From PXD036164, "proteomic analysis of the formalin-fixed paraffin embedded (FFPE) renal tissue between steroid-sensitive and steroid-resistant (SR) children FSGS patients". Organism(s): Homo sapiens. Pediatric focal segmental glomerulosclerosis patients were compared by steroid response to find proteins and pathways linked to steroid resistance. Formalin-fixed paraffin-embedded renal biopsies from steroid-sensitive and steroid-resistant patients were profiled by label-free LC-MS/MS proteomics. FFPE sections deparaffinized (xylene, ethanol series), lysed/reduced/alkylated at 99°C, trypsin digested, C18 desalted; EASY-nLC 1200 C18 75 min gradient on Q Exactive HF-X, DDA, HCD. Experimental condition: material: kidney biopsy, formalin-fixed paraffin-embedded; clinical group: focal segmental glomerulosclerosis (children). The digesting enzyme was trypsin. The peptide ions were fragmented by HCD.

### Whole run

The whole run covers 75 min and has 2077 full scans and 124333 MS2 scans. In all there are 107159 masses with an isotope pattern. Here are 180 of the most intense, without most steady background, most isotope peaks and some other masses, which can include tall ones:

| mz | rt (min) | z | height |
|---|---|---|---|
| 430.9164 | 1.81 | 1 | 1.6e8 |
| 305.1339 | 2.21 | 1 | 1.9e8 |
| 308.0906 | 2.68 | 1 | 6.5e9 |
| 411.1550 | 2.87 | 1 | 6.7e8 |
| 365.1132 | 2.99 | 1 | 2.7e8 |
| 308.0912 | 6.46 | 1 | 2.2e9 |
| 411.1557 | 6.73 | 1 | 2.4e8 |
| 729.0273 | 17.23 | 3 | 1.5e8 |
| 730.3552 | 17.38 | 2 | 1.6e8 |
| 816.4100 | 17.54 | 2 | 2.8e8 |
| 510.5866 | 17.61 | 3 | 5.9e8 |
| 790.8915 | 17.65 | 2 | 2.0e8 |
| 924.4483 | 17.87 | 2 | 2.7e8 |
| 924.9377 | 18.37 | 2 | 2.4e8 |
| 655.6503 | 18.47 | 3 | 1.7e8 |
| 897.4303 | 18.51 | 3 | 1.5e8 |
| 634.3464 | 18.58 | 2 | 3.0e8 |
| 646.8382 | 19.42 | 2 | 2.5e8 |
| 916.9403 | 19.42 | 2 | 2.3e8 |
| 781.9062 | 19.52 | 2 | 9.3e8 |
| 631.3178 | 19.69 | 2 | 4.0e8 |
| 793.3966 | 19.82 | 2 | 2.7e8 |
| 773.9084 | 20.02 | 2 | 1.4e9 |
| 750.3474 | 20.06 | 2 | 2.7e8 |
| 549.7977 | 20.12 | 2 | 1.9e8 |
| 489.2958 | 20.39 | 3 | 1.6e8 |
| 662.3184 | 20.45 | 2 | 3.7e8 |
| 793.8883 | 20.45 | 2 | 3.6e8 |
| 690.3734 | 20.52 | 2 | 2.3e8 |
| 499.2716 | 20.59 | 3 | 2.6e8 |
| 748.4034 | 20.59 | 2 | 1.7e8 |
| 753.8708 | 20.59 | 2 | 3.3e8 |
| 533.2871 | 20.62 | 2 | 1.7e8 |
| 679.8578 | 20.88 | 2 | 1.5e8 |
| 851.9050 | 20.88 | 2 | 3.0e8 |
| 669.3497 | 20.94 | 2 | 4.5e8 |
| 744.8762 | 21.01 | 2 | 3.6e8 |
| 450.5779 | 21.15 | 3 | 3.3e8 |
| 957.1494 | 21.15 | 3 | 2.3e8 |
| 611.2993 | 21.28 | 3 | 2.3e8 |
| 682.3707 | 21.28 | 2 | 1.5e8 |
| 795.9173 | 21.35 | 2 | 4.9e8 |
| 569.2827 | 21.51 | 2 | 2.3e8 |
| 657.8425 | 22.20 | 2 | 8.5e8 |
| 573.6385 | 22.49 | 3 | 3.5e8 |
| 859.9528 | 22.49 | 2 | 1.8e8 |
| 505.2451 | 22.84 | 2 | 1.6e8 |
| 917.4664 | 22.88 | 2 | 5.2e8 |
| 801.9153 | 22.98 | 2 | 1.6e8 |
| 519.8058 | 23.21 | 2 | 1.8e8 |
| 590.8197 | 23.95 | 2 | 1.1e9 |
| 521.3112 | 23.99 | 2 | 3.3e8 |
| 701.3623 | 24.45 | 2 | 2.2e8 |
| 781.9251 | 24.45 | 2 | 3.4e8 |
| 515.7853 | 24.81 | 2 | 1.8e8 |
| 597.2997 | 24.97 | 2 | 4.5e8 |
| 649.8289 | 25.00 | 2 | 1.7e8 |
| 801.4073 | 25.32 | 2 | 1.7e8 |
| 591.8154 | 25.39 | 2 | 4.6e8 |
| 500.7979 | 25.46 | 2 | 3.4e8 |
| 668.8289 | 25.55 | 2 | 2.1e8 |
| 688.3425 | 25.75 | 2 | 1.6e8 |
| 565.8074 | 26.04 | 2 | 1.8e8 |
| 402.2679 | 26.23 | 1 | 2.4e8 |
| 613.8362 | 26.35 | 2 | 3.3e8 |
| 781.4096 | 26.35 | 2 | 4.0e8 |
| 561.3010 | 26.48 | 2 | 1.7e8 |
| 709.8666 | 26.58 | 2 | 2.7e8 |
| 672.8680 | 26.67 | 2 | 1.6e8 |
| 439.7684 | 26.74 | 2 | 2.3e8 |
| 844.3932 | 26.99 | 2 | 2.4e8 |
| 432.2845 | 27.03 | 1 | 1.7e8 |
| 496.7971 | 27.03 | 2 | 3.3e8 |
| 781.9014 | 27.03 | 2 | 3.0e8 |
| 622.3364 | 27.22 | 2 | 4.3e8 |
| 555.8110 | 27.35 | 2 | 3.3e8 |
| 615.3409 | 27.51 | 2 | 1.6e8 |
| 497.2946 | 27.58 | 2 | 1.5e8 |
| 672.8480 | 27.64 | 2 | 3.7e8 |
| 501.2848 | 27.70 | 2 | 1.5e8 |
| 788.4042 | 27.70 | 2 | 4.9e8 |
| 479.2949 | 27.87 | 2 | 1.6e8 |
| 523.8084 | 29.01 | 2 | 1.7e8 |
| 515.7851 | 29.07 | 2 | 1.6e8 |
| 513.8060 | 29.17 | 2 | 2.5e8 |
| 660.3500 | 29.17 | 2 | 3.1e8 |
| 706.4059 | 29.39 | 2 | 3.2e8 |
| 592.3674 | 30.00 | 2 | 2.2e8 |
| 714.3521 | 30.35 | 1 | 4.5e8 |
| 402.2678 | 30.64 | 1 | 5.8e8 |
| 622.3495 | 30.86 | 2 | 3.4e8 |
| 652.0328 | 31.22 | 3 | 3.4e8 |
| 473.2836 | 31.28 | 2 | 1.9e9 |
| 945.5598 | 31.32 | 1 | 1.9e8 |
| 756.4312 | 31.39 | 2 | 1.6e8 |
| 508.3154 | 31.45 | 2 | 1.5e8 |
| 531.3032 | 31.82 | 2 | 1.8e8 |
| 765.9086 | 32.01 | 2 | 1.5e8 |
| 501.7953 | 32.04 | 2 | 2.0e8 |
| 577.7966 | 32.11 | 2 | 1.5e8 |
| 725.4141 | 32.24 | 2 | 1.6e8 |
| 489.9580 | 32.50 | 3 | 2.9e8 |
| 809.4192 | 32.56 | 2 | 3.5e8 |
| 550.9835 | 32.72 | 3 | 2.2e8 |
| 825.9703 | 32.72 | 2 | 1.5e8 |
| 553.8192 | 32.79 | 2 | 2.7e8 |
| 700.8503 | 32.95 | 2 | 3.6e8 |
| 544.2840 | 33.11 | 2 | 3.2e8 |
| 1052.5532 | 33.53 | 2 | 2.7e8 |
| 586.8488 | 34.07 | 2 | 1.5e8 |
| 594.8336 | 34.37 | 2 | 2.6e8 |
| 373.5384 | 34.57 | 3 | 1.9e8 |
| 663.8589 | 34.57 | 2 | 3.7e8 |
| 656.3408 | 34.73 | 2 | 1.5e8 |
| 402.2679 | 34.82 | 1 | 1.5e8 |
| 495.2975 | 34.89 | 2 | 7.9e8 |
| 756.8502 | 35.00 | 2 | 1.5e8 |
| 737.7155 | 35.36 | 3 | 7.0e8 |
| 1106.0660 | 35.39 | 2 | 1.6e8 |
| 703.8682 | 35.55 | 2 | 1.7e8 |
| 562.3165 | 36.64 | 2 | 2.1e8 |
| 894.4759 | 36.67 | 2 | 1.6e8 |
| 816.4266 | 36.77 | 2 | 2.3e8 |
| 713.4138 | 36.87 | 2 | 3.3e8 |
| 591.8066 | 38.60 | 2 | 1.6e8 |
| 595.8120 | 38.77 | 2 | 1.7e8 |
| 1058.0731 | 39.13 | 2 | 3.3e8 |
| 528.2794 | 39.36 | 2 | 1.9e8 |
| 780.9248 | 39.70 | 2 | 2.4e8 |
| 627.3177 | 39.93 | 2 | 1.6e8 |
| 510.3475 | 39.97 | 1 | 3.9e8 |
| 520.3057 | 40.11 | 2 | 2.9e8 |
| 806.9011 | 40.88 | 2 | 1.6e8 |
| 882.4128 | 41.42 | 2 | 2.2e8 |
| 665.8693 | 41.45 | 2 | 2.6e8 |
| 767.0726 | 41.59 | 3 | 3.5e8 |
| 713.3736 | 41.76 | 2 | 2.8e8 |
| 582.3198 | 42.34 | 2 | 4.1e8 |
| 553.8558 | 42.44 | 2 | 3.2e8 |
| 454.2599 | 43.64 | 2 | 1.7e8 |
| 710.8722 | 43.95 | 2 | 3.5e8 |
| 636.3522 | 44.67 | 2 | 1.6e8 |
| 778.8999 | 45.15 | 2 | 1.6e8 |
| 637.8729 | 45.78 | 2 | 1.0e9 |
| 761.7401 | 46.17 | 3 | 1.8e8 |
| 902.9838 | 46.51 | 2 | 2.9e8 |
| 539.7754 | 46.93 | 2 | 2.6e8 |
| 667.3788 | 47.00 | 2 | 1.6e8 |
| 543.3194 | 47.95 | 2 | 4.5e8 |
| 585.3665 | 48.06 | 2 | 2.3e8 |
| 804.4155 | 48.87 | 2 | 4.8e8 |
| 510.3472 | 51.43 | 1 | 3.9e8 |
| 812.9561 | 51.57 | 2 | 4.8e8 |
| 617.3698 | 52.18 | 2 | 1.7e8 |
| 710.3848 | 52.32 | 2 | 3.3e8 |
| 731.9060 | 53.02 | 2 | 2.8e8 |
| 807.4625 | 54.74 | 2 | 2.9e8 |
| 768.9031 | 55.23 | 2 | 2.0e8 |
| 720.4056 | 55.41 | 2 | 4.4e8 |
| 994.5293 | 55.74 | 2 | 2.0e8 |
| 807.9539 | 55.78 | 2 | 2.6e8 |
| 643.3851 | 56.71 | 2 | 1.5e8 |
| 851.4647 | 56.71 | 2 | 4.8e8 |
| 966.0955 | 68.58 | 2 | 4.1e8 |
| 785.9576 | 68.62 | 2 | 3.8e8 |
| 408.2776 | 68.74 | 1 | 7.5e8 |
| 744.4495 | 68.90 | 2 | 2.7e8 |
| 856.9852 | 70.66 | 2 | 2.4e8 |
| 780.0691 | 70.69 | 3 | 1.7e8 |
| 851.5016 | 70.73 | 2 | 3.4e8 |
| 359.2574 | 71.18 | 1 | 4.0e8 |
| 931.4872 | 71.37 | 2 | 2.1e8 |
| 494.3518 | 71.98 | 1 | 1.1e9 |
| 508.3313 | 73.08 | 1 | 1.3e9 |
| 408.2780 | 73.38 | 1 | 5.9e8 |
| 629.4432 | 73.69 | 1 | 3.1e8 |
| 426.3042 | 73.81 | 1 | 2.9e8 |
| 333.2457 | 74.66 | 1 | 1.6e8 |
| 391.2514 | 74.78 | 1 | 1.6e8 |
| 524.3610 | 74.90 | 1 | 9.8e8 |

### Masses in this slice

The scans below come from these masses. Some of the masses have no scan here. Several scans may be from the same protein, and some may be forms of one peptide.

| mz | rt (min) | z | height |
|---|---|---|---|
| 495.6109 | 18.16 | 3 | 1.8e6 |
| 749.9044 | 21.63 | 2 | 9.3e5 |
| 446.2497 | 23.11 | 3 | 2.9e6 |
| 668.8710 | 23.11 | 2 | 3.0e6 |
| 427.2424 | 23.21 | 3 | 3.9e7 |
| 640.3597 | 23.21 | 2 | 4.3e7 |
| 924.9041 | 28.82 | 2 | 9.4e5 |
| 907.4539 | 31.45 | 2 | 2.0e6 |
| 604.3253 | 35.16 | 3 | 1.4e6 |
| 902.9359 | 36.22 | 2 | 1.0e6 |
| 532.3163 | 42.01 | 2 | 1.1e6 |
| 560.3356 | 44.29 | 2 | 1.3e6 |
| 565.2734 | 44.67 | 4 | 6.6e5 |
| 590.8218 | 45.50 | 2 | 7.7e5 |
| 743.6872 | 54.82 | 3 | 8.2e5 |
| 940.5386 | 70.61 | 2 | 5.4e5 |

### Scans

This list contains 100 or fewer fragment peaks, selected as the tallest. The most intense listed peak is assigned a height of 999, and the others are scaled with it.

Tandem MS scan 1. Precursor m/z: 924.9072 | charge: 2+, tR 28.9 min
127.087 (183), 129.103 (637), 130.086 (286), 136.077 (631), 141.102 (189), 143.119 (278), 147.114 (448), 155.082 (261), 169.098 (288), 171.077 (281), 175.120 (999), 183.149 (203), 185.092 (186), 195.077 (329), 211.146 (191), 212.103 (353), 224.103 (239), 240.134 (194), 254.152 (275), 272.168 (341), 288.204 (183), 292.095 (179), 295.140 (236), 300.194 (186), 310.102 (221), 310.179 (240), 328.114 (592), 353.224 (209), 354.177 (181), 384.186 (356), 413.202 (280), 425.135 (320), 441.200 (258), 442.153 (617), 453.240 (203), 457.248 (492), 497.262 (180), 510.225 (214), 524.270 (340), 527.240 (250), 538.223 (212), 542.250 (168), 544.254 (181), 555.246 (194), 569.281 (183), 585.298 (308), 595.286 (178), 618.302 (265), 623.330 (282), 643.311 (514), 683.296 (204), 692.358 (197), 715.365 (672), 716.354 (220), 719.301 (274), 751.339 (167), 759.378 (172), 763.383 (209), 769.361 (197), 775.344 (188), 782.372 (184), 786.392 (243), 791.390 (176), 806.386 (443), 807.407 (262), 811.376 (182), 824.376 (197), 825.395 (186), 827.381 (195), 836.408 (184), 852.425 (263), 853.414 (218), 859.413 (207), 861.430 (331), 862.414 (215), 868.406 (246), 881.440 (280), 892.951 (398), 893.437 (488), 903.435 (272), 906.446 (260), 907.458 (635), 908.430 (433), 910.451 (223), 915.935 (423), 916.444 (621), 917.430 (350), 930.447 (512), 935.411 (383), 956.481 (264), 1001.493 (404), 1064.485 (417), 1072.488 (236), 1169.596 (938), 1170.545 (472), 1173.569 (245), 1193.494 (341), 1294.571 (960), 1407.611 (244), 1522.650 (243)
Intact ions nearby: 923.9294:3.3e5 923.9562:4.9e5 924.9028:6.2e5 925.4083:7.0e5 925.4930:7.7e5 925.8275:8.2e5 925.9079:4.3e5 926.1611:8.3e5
Peptide candidates:
1. NPDDITQ[Deamidated]EEYGEFYK (prob. 0.95)
Protein: Heat shock protein HSP 90-beta (HSP90AB1, P08238)
Labelled peaks: y1-H2O = 129.103, y1-NH3 = 130.086, imm(Y) = 136.077, y1 = 147.114, b2-NH3 = 195.077, b2 = 212.103, b3-NH3 = 310.102, y2 = 310.179, PDD internal = 328.114, b4-NH3 = 425.135, PDDI internal = 441.200, b4 = 442.153, y3 = 457.248, b5-NH3 = 538.223, PDDIT internal = 542.250, b5 = 555.246, y5 = 643.311, y6 = 806.386, y7 = 935.411, y9 = 1193.494, y10 = 1294.571, y11 = 1407.611, y12 = 1522.650

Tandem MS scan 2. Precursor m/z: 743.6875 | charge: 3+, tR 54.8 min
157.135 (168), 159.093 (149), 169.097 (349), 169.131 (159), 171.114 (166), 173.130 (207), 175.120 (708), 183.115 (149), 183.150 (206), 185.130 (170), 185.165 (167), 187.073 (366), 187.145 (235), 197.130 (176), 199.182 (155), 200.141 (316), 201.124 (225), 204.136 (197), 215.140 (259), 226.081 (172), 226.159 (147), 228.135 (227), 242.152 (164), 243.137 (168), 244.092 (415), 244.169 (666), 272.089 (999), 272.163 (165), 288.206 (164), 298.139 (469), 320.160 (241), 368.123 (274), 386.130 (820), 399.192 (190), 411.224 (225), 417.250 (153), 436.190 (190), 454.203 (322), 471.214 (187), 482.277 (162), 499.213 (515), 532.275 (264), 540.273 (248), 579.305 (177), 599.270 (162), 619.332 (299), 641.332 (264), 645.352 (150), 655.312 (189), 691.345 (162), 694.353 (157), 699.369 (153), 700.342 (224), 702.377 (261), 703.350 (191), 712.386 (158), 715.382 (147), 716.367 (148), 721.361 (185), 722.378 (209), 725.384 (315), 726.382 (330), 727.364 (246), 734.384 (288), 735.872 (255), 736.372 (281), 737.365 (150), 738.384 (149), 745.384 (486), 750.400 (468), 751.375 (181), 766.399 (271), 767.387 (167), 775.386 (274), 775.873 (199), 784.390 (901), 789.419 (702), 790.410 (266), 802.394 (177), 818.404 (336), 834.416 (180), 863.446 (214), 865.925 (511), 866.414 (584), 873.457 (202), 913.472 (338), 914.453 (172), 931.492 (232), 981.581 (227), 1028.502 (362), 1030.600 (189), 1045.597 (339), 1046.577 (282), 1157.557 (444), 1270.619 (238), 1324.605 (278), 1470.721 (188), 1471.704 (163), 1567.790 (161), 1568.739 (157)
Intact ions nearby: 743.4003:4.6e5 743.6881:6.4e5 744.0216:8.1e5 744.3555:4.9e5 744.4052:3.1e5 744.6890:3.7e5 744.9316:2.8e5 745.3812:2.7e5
Peptide candidates:
1. [Formyl]-GGENIYPAELEDFFHTHPK (prob. 0.85)
Protein: Medium-chain acyl-CoA ligase ACSF2, mitochondrial (ACSF2, Q96CM8)
Labelled peaks: y2-H2O = 226.159, a3 = 244.092, y2 = 244.169, b3 = 272.089, b4-H2O = 368.123, b4 = 386.130, PAEL internal = 411.224, y4 = 482.277, b5 = 499.213, PAELE internal = 540.273, y5 = 619.332, y11-H2O++ = 691.345, y11++ = 700.342, y12++ = 735.872, y12++ isotope = 736.372, y6 = 766.399, y13-H2O++ = 775.386, y13-NH3++ = 775.873, y13++ = 784.390, y14++ = 865.925, y7 = 913.472, y8 = 1028.502, y9 = 1157.557, y10 = 1270.619, y12 = 1470.721, y13 = 1567.790

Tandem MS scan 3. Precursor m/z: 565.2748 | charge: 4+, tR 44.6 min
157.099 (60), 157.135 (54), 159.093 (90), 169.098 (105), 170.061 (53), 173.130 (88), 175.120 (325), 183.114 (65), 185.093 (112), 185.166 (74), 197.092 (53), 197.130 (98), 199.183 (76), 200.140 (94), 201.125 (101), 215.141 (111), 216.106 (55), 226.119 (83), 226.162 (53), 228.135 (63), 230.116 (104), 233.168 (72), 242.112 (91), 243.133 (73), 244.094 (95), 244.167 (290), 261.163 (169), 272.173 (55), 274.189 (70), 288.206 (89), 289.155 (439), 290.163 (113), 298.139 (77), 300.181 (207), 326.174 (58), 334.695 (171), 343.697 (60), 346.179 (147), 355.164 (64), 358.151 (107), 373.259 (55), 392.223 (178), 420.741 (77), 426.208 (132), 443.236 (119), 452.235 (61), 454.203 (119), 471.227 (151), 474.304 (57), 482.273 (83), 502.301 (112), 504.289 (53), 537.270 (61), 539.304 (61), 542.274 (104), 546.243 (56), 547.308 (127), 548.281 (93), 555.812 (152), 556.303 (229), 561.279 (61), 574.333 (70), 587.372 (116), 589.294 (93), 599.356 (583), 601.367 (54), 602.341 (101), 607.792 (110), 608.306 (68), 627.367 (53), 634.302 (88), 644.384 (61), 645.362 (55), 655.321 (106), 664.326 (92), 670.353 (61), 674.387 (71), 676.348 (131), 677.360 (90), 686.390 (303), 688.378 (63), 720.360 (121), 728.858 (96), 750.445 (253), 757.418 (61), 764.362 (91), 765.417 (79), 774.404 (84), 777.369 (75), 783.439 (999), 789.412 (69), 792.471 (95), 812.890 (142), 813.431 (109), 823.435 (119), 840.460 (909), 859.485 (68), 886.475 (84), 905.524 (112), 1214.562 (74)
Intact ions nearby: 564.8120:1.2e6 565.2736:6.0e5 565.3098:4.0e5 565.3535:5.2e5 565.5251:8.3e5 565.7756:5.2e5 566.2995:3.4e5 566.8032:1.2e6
Peptide candidates:
1. GGENIYPAELEDFFH[Carbamidomethyl]THPK (prob. 0.30)
2. GGENIYPAELEDFFHTH[Carbamidomethyl]PK (prob. 0.05)
Protein: Medium-chain acyl-CoA ligase ACSF2, mitochondrial (ACSF2, Q96CM8), if the peptide is right
Labelled peaks under the best match: y5+++ = 226.119, b3 = 244.094, y2 = 244.167, b5 = 471.227, y4 = 482.273, y13+++ = 542.274, y9++ = 607.792, y15+++ = 634.302, y10-H2O++ = 655.321, y10++ = 664.326, y5 = 676.348, y11++ = 728.858, y12++ = 764.362, y13++ = 812.890, y6 = 823.435, y9 = 1214.562

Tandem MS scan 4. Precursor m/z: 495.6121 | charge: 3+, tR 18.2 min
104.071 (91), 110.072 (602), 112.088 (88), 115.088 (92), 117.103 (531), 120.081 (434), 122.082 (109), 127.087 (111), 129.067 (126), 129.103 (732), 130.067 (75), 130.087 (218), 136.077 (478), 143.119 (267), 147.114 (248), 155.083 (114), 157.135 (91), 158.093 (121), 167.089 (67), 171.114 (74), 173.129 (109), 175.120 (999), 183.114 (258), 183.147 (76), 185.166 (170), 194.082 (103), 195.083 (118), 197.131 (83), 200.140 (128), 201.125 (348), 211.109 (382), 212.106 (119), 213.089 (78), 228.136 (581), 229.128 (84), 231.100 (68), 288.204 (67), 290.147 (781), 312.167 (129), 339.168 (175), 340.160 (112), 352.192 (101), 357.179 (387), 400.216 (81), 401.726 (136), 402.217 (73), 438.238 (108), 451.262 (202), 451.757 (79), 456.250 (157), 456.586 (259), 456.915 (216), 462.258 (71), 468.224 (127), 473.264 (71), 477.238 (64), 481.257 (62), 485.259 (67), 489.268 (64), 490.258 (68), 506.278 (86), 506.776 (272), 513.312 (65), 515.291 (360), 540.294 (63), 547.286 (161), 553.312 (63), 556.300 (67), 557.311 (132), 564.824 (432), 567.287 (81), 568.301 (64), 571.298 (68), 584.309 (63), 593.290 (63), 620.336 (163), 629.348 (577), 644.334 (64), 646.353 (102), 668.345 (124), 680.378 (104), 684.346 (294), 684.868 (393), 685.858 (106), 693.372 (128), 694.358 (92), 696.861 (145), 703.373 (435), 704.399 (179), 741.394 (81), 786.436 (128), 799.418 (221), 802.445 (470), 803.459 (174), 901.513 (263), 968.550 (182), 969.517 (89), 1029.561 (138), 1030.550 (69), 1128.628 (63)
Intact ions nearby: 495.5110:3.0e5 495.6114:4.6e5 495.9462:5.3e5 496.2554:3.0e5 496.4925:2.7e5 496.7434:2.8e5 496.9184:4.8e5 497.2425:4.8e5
Peptide candidates:
1. VQEVQVVGVK[Methyl]DDR (prob. 0.75)
2. VQEVQVVGVKD[Methyl]DR (prob. 0.15)
Protein: Medium-chain acyl-CoA ligase ACSF2, mitochondrial (ACSF2, Q96CM8)
Labelled peaks under the best match: imm(R-NH3) = 112.088, y1-NH3 = 158.093, y1 = 175.120, y3-H2O++ = 194.082, a2 = 200.140, b2-NH3 = 211.109, b2 = 228.136, y2 = 290.147, b3-H2O = 339.168, y6++ = 352.192, b3 = 357.179, y7++ = 401.726, b4-H2O = 438.238, y8++ = 451.262, b4 = 456.250, y9-H2O++ = 506.278, y9-NH3++ = 506.776, y9++ = 515.291, y4 = 547.286, y10++ = 564.824, b5-NH3 = 567.287, b5 = 584.309, y11-H2O++ = 620.336, y11++ = 629.348, y5 = 646.353, y12-NH3++ = 684.868, y12++ = 693.372, y6 = 703.373, y7 = 802.445, y8 = 901.513, y9 = 1029.561, y10 = 1128.628

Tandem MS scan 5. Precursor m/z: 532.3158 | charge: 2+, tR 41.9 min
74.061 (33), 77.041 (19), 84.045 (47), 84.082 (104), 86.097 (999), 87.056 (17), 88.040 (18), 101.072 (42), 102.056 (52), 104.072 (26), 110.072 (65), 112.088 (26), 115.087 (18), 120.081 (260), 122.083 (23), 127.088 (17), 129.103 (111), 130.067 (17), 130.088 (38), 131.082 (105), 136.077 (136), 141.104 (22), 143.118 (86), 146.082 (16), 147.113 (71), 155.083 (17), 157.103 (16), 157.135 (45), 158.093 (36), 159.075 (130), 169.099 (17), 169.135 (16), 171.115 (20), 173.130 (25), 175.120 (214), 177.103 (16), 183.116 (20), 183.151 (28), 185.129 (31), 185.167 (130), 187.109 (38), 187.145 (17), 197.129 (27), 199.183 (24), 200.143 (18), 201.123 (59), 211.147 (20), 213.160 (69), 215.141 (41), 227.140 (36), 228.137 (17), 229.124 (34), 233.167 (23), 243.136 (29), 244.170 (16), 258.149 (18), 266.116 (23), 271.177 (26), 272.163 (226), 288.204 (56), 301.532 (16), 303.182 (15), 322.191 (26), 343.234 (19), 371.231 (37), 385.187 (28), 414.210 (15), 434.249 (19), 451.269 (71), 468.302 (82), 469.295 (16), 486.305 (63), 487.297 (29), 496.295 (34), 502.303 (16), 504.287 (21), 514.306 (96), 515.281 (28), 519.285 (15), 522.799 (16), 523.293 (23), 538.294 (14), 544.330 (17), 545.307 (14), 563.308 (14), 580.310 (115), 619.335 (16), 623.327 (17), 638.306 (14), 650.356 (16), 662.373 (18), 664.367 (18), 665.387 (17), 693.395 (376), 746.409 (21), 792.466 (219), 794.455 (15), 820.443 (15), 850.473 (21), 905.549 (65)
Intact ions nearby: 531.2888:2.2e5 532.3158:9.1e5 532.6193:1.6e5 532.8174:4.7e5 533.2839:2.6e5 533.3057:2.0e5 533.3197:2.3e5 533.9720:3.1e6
Peptide candidates:
1. SALVLQ[Deamidated]YLR (prob. 0.99)
Protein: Coagulation factor IX (F9, P00740)
Labelled peaks: imm(L/I) = 86.097, imm(R-NH3) = 112.088, a2 = 131.082, imm(Y) = 136.077, AL-CO internal = 157.135, y1-NH3 = 158.093, b2 = 159.075, y1 = 175.120, AL internal = 185.129, LV-CO internal = 185.167, LV internal = 213.160, LQ[Deamidated]-CO internal = 215.141, LQ[Deamidated] internal = 243.136, a3 = 244.170, y2-NH3 = 271.177, b3 = 272.163, y2 = 288.204, a4 = 343.234, b4 = 371.231, y3 = 451.269, LQ[Deamidated]YL internal = 519.285, y4 = 580.310, y5 = 693.395, y6 = 792.466, y7 = 905.549

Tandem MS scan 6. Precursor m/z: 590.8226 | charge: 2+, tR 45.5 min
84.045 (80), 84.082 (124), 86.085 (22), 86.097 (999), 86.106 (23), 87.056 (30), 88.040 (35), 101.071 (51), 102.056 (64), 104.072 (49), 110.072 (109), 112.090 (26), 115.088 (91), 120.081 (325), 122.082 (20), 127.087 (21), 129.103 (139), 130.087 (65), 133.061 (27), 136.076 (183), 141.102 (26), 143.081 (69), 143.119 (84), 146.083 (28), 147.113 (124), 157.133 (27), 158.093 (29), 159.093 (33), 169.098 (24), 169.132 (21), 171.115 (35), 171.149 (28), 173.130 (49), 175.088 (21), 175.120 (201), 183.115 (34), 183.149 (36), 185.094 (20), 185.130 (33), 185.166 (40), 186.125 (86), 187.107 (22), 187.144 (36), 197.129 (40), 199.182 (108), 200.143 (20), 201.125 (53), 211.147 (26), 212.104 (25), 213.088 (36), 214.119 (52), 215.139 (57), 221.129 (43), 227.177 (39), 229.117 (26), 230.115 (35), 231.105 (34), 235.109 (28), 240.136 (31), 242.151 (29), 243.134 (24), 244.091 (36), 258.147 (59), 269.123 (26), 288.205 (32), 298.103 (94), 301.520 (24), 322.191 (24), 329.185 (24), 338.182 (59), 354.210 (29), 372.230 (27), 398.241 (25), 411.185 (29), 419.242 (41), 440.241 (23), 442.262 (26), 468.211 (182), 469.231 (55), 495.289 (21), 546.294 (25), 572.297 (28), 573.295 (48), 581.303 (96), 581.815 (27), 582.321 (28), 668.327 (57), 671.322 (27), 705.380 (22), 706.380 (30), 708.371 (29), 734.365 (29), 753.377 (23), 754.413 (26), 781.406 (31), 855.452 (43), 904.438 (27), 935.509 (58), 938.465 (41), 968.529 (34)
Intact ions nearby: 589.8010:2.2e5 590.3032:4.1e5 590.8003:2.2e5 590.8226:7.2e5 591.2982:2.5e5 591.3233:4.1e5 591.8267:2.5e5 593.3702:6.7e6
Peptide candidates:
1. AASGLLSIGLC[Trioxidation]K (prob. 0.90)
Protein: Medium-chain acyl-CoA ligase ACSF2, mitochondrial (ACSF2, Q96CM8)
Labelled peaks: imm(K-NH3) = 84.082, imm(L/I) = 86.097, a2 = 115.088, y1-H2O = 129.103, y1-NH3 = 130.087, b2 = 143.081, y1 = 147.113, b3-H2O = 212.104, b3 = 230.115, SGL internal = 258.147, b4-H2O = 269.123, y2 = 298.103, y3 = 411.185, y4 = 468.211, b6-H2O = 495.289, y11-H2O++ = 546.294, y5 = 581.303, p-H2O++ = 581.815, b7-H2O = 582.321, y6 = 668.327, y7 = 781.406

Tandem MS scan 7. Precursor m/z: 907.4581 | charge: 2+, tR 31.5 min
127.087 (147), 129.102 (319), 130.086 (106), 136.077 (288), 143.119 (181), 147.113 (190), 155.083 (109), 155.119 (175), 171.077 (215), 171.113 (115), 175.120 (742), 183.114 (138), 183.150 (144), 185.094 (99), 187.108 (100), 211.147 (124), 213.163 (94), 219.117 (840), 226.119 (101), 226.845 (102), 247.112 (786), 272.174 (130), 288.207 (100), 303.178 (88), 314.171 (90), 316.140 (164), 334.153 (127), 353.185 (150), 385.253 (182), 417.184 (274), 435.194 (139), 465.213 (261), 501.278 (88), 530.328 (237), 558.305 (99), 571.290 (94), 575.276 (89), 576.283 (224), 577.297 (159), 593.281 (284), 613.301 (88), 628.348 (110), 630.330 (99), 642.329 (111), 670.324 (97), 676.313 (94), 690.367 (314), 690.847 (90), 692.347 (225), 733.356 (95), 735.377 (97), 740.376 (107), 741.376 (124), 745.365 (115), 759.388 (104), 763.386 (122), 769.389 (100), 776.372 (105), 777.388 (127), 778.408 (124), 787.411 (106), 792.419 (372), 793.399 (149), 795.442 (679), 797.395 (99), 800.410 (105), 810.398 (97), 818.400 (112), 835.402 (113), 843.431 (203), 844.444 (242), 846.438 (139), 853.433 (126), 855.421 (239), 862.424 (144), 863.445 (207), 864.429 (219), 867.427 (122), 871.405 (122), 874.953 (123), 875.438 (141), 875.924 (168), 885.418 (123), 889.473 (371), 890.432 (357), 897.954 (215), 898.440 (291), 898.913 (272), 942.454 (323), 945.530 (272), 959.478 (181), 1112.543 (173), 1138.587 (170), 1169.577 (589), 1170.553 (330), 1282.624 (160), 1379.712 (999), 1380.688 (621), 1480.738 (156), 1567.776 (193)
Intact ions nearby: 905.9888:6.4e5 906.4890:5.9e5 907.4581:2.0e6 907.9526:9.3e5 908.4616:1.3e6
Peptide candidates:
1. M[Oxidation]VSTPIGGLSYVQGC[Carbamidomethyl]TK (prob. 0.99)
Protein: Medium-chain acyl-CoA ligase ACSF2, mitochondrial (ACSF2, Q96CM8)
Labelled peaks: y1-H2O = 129.102, y1-NH3 = 130.086, imm(Y) = 136.077, y1 = 147.113, b2-CH4SO = 183.114, a2 = 219.117, b2 = 247.112, b4-H2O = 417.184, b4 = 435.194, y4 = 465.213, y11-H2O++ = 576.283, y5 = 593.281, y6 = 692.347, p-H2O++ = 898.440, b10 = 959.478, y10 = 1112.543, y11 = 1169.577, y12 = 1282.624, y13 = 1379.712, y14 = 1480.738, y15 = 1567.776

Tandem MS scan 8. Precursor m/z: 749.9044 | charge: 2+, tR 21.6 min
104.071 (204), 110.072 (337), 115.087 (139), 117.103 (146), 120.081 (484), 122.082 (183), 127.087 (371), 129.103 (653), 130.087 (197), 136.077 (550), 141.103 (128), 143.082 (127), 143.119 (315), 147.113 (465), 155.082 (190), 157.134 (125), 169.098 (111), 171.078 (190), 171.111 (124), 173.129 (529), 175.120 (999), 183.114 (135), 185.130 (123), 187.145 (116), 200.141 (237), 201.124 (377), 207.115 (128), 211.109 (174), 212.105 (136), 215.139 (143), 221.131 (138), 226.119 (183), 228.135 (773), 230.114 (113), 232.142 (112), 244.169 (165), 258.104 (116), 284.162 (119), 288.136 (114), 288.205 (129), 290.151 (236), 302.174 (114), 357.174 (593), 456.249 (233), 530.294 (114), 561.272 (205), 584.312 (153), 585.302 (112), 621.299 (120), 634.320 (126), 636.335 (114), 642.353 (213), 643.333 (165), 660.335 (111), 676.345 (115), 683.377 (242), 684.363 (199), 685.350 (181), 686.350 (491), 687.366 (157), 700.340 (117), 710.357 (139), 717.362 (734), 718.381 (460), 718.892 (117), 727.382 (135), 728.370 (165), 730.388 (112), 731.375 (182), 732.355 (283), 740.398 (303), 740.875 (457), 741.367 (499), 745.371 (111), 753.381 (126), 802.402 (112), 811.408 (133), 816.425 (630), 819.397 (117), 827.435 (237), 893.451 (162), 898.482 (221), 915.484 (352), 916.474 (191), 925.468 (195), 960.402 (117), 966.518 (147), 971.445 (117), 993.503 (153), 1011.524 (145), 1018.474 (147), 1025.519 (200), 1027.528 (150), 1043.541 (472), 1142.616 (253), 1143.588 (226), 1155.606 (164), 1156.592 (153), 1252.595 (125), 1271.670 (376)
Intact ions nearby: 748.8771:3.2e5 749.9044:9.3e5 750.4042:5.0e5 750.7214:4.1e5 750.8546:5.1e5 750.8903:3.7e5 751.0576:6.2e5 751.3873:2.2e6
Peptide candidates:
1. VQEVQVVGVK[Formyl]DDR (prob. 0.90)
Protein: Medium-chain acyl-CoA ligase ACSF2, mitochondrial (ACSF2, Q96CM8)
Labelled peaks: y1 = 175.120, a2 = 200.141, b2-NH3 = 211.109, b2 = 228.135, y2 = 290.151, b3 = 357.174, b4 = 456.249, y4 = 561.272, b5 = 584.312, y11++ = 636.335, y5 = 660.335, b6 = 683.377, y6-NH3 = 700.340, y6 = 717.362, y7 = 816.425, y8-NH3 = 898.482, y8 = 915.484, y9-H2O = 1025.519, y9 = 1043.541, y10 = 1142.616, y11 = 1271.670

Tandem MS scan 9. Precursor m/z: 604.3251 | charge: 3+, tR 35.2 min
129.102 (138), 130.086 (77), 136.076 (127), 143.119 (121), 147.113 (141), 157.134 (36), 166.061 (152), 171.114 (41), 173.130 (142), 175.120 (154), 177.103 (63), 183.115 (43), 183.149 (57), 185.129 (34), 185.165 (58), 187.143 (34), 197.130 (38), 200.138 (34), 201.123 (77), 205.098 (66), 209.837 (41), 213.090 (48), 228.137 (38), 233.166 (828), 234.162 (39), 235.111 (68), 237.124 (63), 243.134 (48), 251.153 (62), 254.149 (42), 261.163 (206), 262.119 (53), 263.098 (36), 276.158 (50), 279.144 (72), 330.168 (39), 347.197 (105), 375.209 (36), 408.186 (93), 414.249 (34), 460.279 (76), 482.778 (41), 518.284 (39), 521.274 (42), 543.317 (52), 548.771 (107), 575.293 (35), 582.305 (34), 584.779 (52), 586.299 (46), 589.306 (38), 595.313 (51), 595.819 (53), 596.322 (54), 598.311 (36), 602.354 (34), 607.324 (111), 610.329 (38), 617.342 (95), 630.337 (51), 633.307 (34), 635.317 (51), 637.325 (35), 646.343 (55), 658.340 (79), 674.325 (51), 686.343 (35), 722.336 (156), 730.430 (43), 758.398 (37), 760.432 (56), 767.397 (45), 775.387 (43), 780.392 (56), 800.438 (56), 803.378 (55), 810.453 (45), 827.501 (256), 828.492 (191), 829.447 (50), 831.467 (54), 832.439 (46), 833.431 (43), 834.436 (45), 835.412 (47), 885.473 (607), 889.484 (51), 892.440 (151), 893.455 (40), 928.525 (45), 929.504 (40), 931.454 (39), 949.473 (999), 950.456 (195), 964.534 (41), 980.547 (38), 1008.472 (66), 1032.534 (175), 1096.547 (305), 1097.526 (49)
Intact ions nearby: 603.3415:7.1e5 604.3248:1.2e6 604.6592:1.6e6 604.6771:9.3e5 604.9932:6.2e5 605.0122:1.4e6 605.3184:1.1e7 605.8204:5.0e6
Peptide candidates:
1. [Formyl]-HLEINPDHPIVETLR (prob. 0.40)
Protein: Heat shock protein HSP 90-beta (HSP90AB1, P08238), if the peptide is right
Labelled peaks: b1 = 166.061, y1 = 175.120, a2 = 251.153, b2 = 279.144, b3 = 408.186, y7++ = 414.249, y8++ = 482.778, y4 = 518.284, b4 = 521.274, p-H2O+++ = 598.311, b5 = 635.317, y11-NH3++ = 637.325, y13-NH3++ = 758.398, y7 = 827.501

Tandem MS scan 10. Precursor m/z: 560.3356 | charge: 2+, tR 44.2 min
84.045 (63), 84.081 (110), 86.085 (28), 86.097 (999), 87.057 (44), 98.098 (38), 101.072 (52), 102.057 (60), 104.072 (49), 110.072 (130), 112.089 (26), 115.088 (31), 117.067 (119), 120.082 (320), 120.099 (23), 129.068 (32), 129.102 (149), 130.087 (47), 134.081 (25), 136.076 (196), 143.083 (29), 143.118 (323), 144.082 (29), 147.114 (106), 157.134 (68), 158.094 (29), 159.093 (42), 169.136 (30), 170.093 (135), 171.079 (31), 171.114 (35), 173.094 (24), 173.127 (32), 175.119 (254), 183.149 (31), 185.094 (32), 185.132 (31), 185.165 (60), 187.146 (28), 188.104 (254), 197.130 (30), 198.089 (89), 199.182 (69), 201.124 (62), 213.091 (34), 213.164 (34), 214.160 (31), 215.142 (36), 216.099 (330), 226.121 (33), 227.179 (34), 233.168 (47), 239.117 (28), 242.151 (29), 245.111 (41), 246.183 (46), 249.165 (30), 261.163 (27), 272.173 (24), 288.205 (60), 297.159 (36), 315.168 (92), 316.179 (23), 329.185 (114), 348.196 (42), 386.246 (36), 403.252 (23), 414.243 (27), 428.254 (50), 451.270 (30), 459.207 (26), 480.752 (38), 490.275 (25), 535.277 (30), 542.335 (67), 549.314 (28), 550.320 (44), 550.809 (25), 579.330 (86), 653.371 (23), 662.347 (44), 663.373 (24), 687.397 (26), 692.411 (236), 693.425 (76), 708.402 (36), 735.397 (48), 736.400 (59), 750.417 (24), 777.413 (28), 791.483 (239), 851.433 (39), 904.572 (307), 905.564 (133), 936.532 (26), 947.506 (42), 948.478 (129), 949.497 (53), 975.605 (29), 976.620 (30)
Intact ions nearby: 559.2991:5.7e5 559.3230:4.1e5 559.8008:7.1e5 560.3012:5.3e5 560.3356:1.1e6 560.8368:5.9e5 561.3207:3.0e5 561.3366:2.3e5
Relative to scan 5, the neutral mass is about 56.04 Da heavier. Recurring here: scan 5's y1, y2 and y3.
Peptide candidates:
1. [Carbamidomethyl]-SALVLQYLR (prob. 0.85)
Protein: Coagulation factor IX (F9, P00740)
Labelled peaks: imm(Q-NH3) = 84.045, imm(L/I) = 86.097, imm(Q) = 101.072, imm(R-NH3) = 112.089, a1 = 117.067, imm(Y) = 136.076, y1-NH3 = 158.094, y1 = 175.119, a2 = 188.104, b2-H2O = 198.089, b2 = 216.099, LQ internal = 242.151, y2 = 288.205, b3 = 329.185, b4 = 428.254, y3 = 451.270, y4 = 579.330, y5 = 692.411, y6 = 791.483, y7 = 904.572, y8 = 975.605

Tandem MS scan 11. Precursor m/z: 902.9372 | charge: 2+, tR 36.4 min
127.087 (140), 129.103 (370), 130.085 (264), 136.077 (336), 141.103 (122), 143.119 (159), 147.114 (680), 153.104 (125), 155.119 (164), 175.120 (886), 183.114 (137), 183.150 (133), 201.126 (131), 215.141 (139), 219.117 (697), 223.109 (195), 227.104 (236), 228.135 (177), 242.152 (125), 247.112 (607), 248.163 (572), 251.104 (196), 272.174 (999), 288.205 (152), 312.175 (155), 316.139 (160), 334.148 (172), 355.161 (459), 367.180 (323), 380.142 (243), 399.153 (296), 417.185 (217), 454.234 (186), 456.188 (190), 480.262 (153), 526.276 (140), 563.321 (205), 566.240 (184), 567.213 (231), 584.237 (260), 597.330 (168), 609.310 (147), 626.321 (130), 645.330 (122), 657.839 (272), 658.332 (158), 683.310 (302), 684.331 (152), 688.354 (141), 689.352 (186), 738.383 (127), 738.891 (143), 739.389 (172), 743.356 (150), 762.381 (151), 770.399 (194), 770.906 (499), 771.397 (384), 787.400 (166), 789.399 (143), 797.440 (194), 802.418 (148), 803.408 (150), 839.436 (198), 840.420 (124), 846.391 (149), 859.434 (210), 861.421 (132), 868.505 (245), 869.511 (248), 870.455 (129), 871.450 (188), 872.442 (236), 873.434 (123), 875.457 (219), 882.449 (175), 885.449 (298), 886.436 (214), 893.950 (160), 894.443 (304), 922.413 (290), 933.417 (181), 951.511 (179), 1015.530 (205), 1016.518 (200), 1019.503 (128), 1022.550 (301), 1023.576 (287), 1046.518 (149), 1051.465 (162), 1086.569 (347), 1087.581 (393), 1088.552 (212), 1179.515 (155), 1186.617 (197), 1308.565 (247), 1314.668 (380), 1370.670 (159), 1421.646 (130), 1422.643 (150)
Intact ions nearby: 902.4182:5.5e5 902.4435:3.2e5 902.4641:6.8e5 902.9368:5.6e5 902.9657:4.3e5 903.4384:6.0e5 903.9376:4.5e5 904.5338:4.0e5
Relative to scan 7, this peptide measures about 9.04 Da lighter. The peaks in common include that scan's b2 and y1. Shifted by that mass: that scan's y5 to 584.237, y6 to 683.310, y13 to 1370.670.
Peptide candidates:
1. M[Oxidation]VSTPIGGLSYVQGC[Trioxidation]TK (prob. 0.90)
Protein: Medium-chain acyl-CoA ligase ACSF2, mitochondrial (ACSF2, Q96CM8)
Labelled peaks: y1-H2O = 129.103, y1-NH3 = 130.085, imm(Y) = 136.077, y1 = 147.114, b2-CH4SO = 183.114, a2 = 219.117, IGG internal = 228.135, b2 = 247.112, y2 = 248.163, b3 = 334.148, y3 = 399.153, b4-H2O = 417.185, y5-NH3 = 567.213, y5 = 584.237, b6 = 645.330, y6 = 683.310, b7-H2O = 684.331, b9 = 872.442, y13 = 1370.670

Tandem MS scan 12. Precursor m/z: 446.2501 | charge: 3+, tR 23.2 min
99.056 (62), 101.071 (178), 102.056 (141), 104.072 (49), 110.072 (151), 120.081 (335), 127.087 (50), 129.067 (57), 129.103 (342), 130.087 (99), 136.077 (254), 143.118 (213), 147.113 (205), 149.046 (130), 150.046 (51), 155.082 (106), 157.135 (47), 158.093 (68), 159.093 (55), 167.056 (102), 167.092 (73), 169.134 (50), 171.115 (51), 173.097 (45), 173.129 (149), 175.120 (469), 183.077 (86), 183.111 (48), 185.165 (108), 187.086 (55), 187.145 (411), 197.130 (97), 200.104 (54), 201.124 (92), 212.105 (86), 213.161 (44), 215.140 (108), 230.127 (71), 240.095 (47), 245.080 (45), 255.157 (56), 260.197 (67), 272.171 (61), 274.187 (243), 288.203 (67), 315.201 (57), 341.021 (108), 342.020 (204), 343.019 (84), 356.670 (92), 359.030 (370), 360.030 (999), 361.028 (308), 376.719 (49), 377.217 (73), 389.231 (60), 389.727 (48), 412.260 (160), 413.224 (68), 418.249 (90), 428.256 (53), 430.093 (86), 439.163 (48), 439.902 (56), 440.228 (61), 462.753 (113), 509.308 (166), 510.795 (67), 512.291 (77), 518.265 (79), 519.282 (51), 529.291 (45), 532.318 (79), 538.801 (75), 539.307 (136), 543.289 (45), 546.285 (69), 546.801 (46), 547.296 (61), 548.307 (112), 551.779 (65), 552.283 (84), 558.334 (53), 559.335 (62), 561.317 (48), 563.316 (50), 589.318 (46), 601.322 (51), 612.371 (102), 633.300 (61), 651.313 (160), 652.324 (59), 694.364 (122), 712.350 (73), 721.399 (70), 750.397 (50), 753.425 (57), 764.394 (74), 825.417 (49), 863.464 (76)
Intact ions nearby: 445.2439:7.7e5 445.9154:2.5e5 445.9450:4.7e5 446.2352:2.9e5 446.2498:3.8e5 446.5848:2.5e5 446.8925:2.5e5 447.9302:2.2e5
Peptide candidates:
1. EALVVLH[Carbamidomethyl]EDVR (prob. 0.35)
Protein: Medium-chain acyl-CoA ligase ACSF2, mitochondrial (ACSF2, Q96CM8), if the peptide is right
Labelled peaks: a1 = 102.056, imm(H) = 110.072, y1-NH3 = 158.093, y1 = 175.120, b2-H2O = 183.077, y2 = 274.187, y5++ = 356.670, y6++ = 413.224, y7++ = 462.753, y8++ = 512.291, y4 = 518.265, y5 = 712.350, y6 = 825.417

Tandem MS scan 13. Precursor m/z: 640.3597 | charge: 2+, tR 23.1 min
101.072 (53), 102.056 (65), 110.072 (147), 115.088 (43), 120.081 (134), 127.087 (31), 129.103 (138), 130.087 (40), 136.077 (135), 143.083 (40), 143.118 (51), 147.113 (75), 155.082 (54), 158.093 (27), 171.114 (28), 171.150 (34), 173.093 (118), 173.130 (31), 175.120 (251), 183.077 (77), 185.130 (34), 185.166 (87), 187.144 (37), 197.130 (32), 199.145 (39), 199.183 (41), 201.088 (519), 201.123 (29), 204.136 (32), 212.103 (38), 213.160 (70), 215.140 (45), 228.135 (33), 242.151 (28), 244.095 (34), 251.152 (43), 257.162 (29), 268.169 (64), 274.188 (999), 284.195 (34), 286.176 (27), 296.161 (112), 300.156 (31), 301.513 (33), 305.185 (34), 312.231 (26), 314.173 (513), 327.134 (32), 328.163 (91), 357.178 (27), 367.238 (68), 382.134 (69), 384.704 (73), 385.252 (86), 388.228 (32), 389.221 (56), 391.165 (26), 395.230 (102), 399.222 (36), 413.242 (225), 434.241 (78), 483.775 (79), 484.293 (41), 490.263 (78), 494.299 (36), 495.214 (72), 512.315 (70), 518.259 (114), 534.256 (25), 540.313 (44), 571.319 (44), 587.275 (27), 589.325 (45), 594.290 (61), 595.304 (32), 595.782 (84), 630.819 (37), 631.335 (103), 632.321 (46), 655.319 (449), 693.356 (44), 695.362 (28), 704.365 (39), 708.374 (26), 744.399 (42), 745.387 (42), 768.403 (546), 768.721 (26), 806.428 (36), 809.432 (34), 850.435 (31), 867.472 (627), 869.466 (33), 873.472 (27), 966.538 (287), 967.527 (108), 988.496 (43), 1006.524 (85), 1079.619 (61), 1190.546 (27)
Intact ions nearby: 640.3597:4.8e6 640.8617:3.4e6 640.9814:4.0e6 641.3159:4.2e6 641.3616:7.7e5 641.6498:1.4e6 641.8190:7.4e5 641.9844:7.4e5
Peptide candidates:
1. EALVVLHEDVR (prob. 0.99)
Protein: Medium-chain acyl-CoA ligase ACSF2, mitochondrial (ACSF2, Q96CM8)
Labelled peaks: a1 = 102.056, imm(H) = 110.072, y1-NH3 = 158.093, VV-CO internal = 171.150, a2 = 173.093, y1 = 175.120, b2-H2O = 183.077, AL internal = 185.130, LV-CO internal = 185.166, VV internal = 199.145, b2 = 201.088, LV internal = 213.160, LH internal = 251.152, y2-NH3 = 257.162, y2 = 274.188, a3 = 286.176, b3-H2O = 296.161, LVV internal = 312.231, b3 = 314.173, y5++ = 328.163, y6++ = 384.704, b4-H2O = 395.230, b4 = 413.242, y7++ = 434.241, y8++ = 483.775, b5-H2O = 494.299, b5 = 512.315, y4 = 518.259, y9++ = 540.313, y5 = 655.319, y6 = 768.403, y7 = 867.472, y8 = 966.538, b9 = 1006.524, y9 = 1079.619
Probably mixed in: AAVDAGFVPNDM[Oxidation]QVGQTGK (3+, m/z 640.98): b2 = 143.083, y1 = 147.113, y2 = 204.136, b3 = 242.151, y3 = 305.185, b4 = 357.178, y5 = 490.263, y11 = 1190.546

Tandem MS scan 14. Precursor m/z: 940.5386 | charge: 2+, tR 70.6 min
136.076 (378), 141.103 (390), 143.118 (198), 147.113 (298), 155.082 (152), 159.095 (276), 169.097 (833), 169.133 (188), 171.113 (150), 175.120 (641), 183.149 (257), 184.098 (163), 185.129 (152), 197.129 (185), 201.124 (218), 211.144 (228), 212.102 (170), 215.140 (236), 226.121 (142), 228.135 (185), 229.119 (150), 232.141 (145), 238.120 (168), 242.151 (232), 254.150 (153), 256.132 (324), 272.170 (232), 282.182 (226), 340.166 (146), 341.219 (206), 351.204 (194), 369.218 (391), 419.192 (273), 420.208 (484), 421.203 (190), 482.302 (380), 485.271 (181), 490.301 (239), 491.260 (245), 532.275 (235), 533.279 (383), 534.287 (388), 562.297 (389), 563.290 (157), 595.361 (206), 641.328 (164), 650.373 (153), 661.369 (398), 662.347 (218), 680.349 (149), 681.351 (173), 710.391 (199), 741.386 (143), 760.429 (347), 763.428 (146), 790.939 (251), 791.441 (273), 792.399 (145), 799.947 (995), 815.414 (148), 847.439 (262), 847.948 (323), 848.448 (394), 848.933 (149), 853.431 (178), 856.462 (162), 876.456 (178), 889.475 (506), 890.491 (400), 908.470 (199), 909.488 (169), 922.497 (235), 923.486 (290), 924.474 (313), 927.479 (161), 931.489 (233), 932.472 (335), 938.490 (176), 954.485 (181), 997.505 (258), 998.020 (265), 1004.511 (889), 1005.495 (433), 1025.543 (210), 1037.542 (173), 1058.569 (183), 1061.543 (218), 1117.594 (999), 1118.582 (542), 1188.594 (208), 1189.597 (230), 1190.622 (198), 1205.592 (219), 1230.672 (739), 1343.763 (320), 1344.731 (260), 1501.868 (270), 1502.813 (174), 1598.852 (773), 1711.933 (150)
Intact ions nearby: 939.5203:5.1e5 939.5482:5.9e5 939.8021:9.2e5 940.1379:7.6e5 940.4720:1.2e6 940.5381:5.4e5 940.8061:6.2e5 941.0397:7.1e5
Peptide candidates:
1. APLPGTLLLDEVVAAGSTR (prob. 0.99)
Protein: Medium-chain acyl-CoA ligase ACSF2, mitochondrial (ACSF2, Q96CM8)
Labelled peaks: a2 = 141.103, b2 = 169.097, y1 = 175.120, PGT-H2O internal = 238.120, VAA internal = 242.151, PGT internal = 256.132, b3 = 282.182, VVAA internal = 341.219, LPGT internal = 369.218, PGTLL internal = 482.302, y5 = 491.260, y6 = 562.297, y7 = 661.369, y8 = 760.429, y16-H2O++ = 790.939, y16-NH3++ = 791.441, y16++ = 799.947, y9 = 889.475, y10 = 1004.511, y11 = 1117.594, y12 = 1230.672, y13 = 1343.763, y16 = 1598.852, y17 = 1711.933

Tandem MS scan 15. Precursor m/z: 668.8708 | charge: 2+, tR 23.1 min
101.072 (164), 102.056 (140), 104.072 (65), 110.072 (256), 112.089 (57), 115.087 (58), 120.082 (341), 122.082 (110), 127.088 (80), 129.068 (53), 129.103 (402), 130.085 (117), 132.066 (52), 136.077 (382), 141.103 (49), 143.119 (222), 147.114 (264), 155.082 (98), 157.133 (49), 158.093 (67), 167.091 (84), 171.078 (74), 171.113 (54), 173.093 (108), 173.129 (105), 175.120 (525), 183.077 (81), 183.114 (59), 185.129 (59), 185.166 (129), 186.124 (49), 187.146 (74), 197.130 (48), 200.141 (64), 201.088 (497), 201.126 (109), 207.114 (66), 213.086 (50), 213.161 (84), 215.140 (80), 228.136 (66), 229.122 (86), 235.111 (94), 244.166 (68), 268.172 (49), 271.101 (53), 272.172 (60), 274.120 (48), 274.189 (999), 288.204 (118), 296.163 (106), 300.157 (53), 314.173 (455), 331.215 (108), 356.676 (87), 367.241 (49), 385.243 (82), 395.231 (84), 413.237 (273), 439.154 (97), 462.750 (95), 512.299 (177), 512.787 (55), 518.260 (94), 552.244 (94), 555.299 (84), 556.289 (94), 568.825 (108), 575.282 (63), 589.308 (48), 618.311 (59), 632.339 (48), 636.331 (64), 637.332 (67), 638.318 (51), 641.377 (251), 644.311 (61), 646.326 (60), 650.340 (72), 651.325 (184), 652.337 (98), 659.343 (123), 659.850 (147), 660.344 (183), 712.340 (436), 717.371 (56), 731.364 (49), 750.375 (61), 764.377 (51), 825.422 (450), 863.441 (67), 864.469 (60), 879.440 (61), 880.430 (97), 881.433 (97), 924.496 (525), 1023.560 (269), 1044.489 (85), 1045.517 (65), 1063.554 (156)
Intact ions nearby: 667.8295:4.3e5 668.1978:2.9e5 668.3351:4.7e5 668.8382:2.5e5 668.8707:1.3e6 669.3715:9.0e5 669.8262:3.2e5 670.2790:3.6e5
Peptide candidates:
1. EALVVLH[Carbamidomethyl]EDVR (prob. 0.50)
2. EALVVLHE[Carbamidomethyl]DVR (prob. 0.15)
3. EALVVLHED[Carbamidomethyl]VR (prob. 0.10)
Protein: Medium-chain acyl-CoA ligase ACSF2, mitochondrial (ACSF2, Q96CM8), if the peptide is right
Labelled peaks under the best match: a1 = 102.056, imm(H) = 110.072, imm(R-NH3) = 112.089, AL-CO internal = 157.133, y1-NH3 = 158.093, a2 = 173.093, y1 = 175.120, b2-H2O = 183.077, AL internal = 185.129, LV-CO internal = 185.166, b2 = 201.088, LV internal = 213.161, y2 = 274.189, b3-H2O = 296.163, b3 = 314.173, y5++ = 356.676, b4-H2O = 395.231, b4 = 413.237, y7++ = 462.750, y4 = 518.260, LH[Carbamidomethyl]ED internal = 552.244, y9++ = 568.825, p-NH3++ = 660.344, y5 = 712.340, y6 = 825.422, y7 = 924.496, y8 = 1023.560, b9 = 1063.554

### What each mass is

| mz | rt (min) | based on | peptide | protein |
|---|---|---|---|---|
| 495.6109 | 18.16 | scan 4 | VQEVQVVGVK[Methyl]DDR (site uncertain) | ACSF2 |
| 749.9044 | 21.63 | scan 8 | VQEVQVVGVK[Formyl]DDR | ACSF2 |
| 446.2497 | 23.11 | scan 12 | EALVVLH[Carbamidomethyl]EDVR (only a guess) | ACSF2, if the peptide is right |
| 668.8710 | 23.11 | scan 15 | EALVVLH[Carbamidomethyl]EDVR (only a guess) | ACSF2, if the peptide is right |
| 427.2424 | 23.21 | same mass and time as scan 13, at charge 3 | EALVVLHEDVR | ACSF2 |
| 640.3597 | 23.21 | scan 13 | EALVVLHEDVR | ACSF2 |
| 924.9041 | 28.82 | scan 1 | NPDDITQ[Deamidated]EEYGEFYK | HSP90AB1 |
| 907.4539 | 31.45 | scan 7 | M[Oxidation]VSTPIGGLSYVQGC[Carbamidomethyl]TK | ACSF2 |
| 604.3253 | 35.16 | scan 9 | [Formyl]-HLEINPDHPIVETLR (only a guess) | HSP90AB1, if the peptide is right |
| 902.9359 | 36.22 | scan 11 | M[Oxidation]VSTPIGGLSYVQGC[Trioxidation]TK | ACSF2 |
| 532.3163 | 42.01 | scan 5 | SALVLQ[Deamidated]YLR | F9 |
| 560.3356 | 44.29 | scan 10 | [Carbamidomethyl]-SALVLQYLR | F9 |
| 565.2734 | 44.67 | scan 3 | GGENIYPAELEDFFH[Carbamidomethyl]THPK (only a guess) | ACSF2, if the peptide is right |
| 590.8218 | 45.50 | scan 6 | AASGLLSIGLC[Trioxidation]K | ACSF2 |
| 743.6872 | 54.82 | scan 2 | [Formyl]-GGENIYPAELEDFFHTHPK | ACSF2 |
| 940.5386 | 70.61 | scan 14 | APLPGTLLLDEVVAAGSTR | ACSF2 |

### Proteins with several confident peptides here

- Scans 2, 4, 6, 7, 8, 11, 13 and 14: 6 peptides of Medium-chain acyl-CoA ligase ACSF2, mitochondrial (ACSF2, Q96CM8). These scans cover residues 50-66, 89-99, 112-123, 221-239 and 516-547 of its 615 residues. Scans 3, 12 and 15 may belong here too.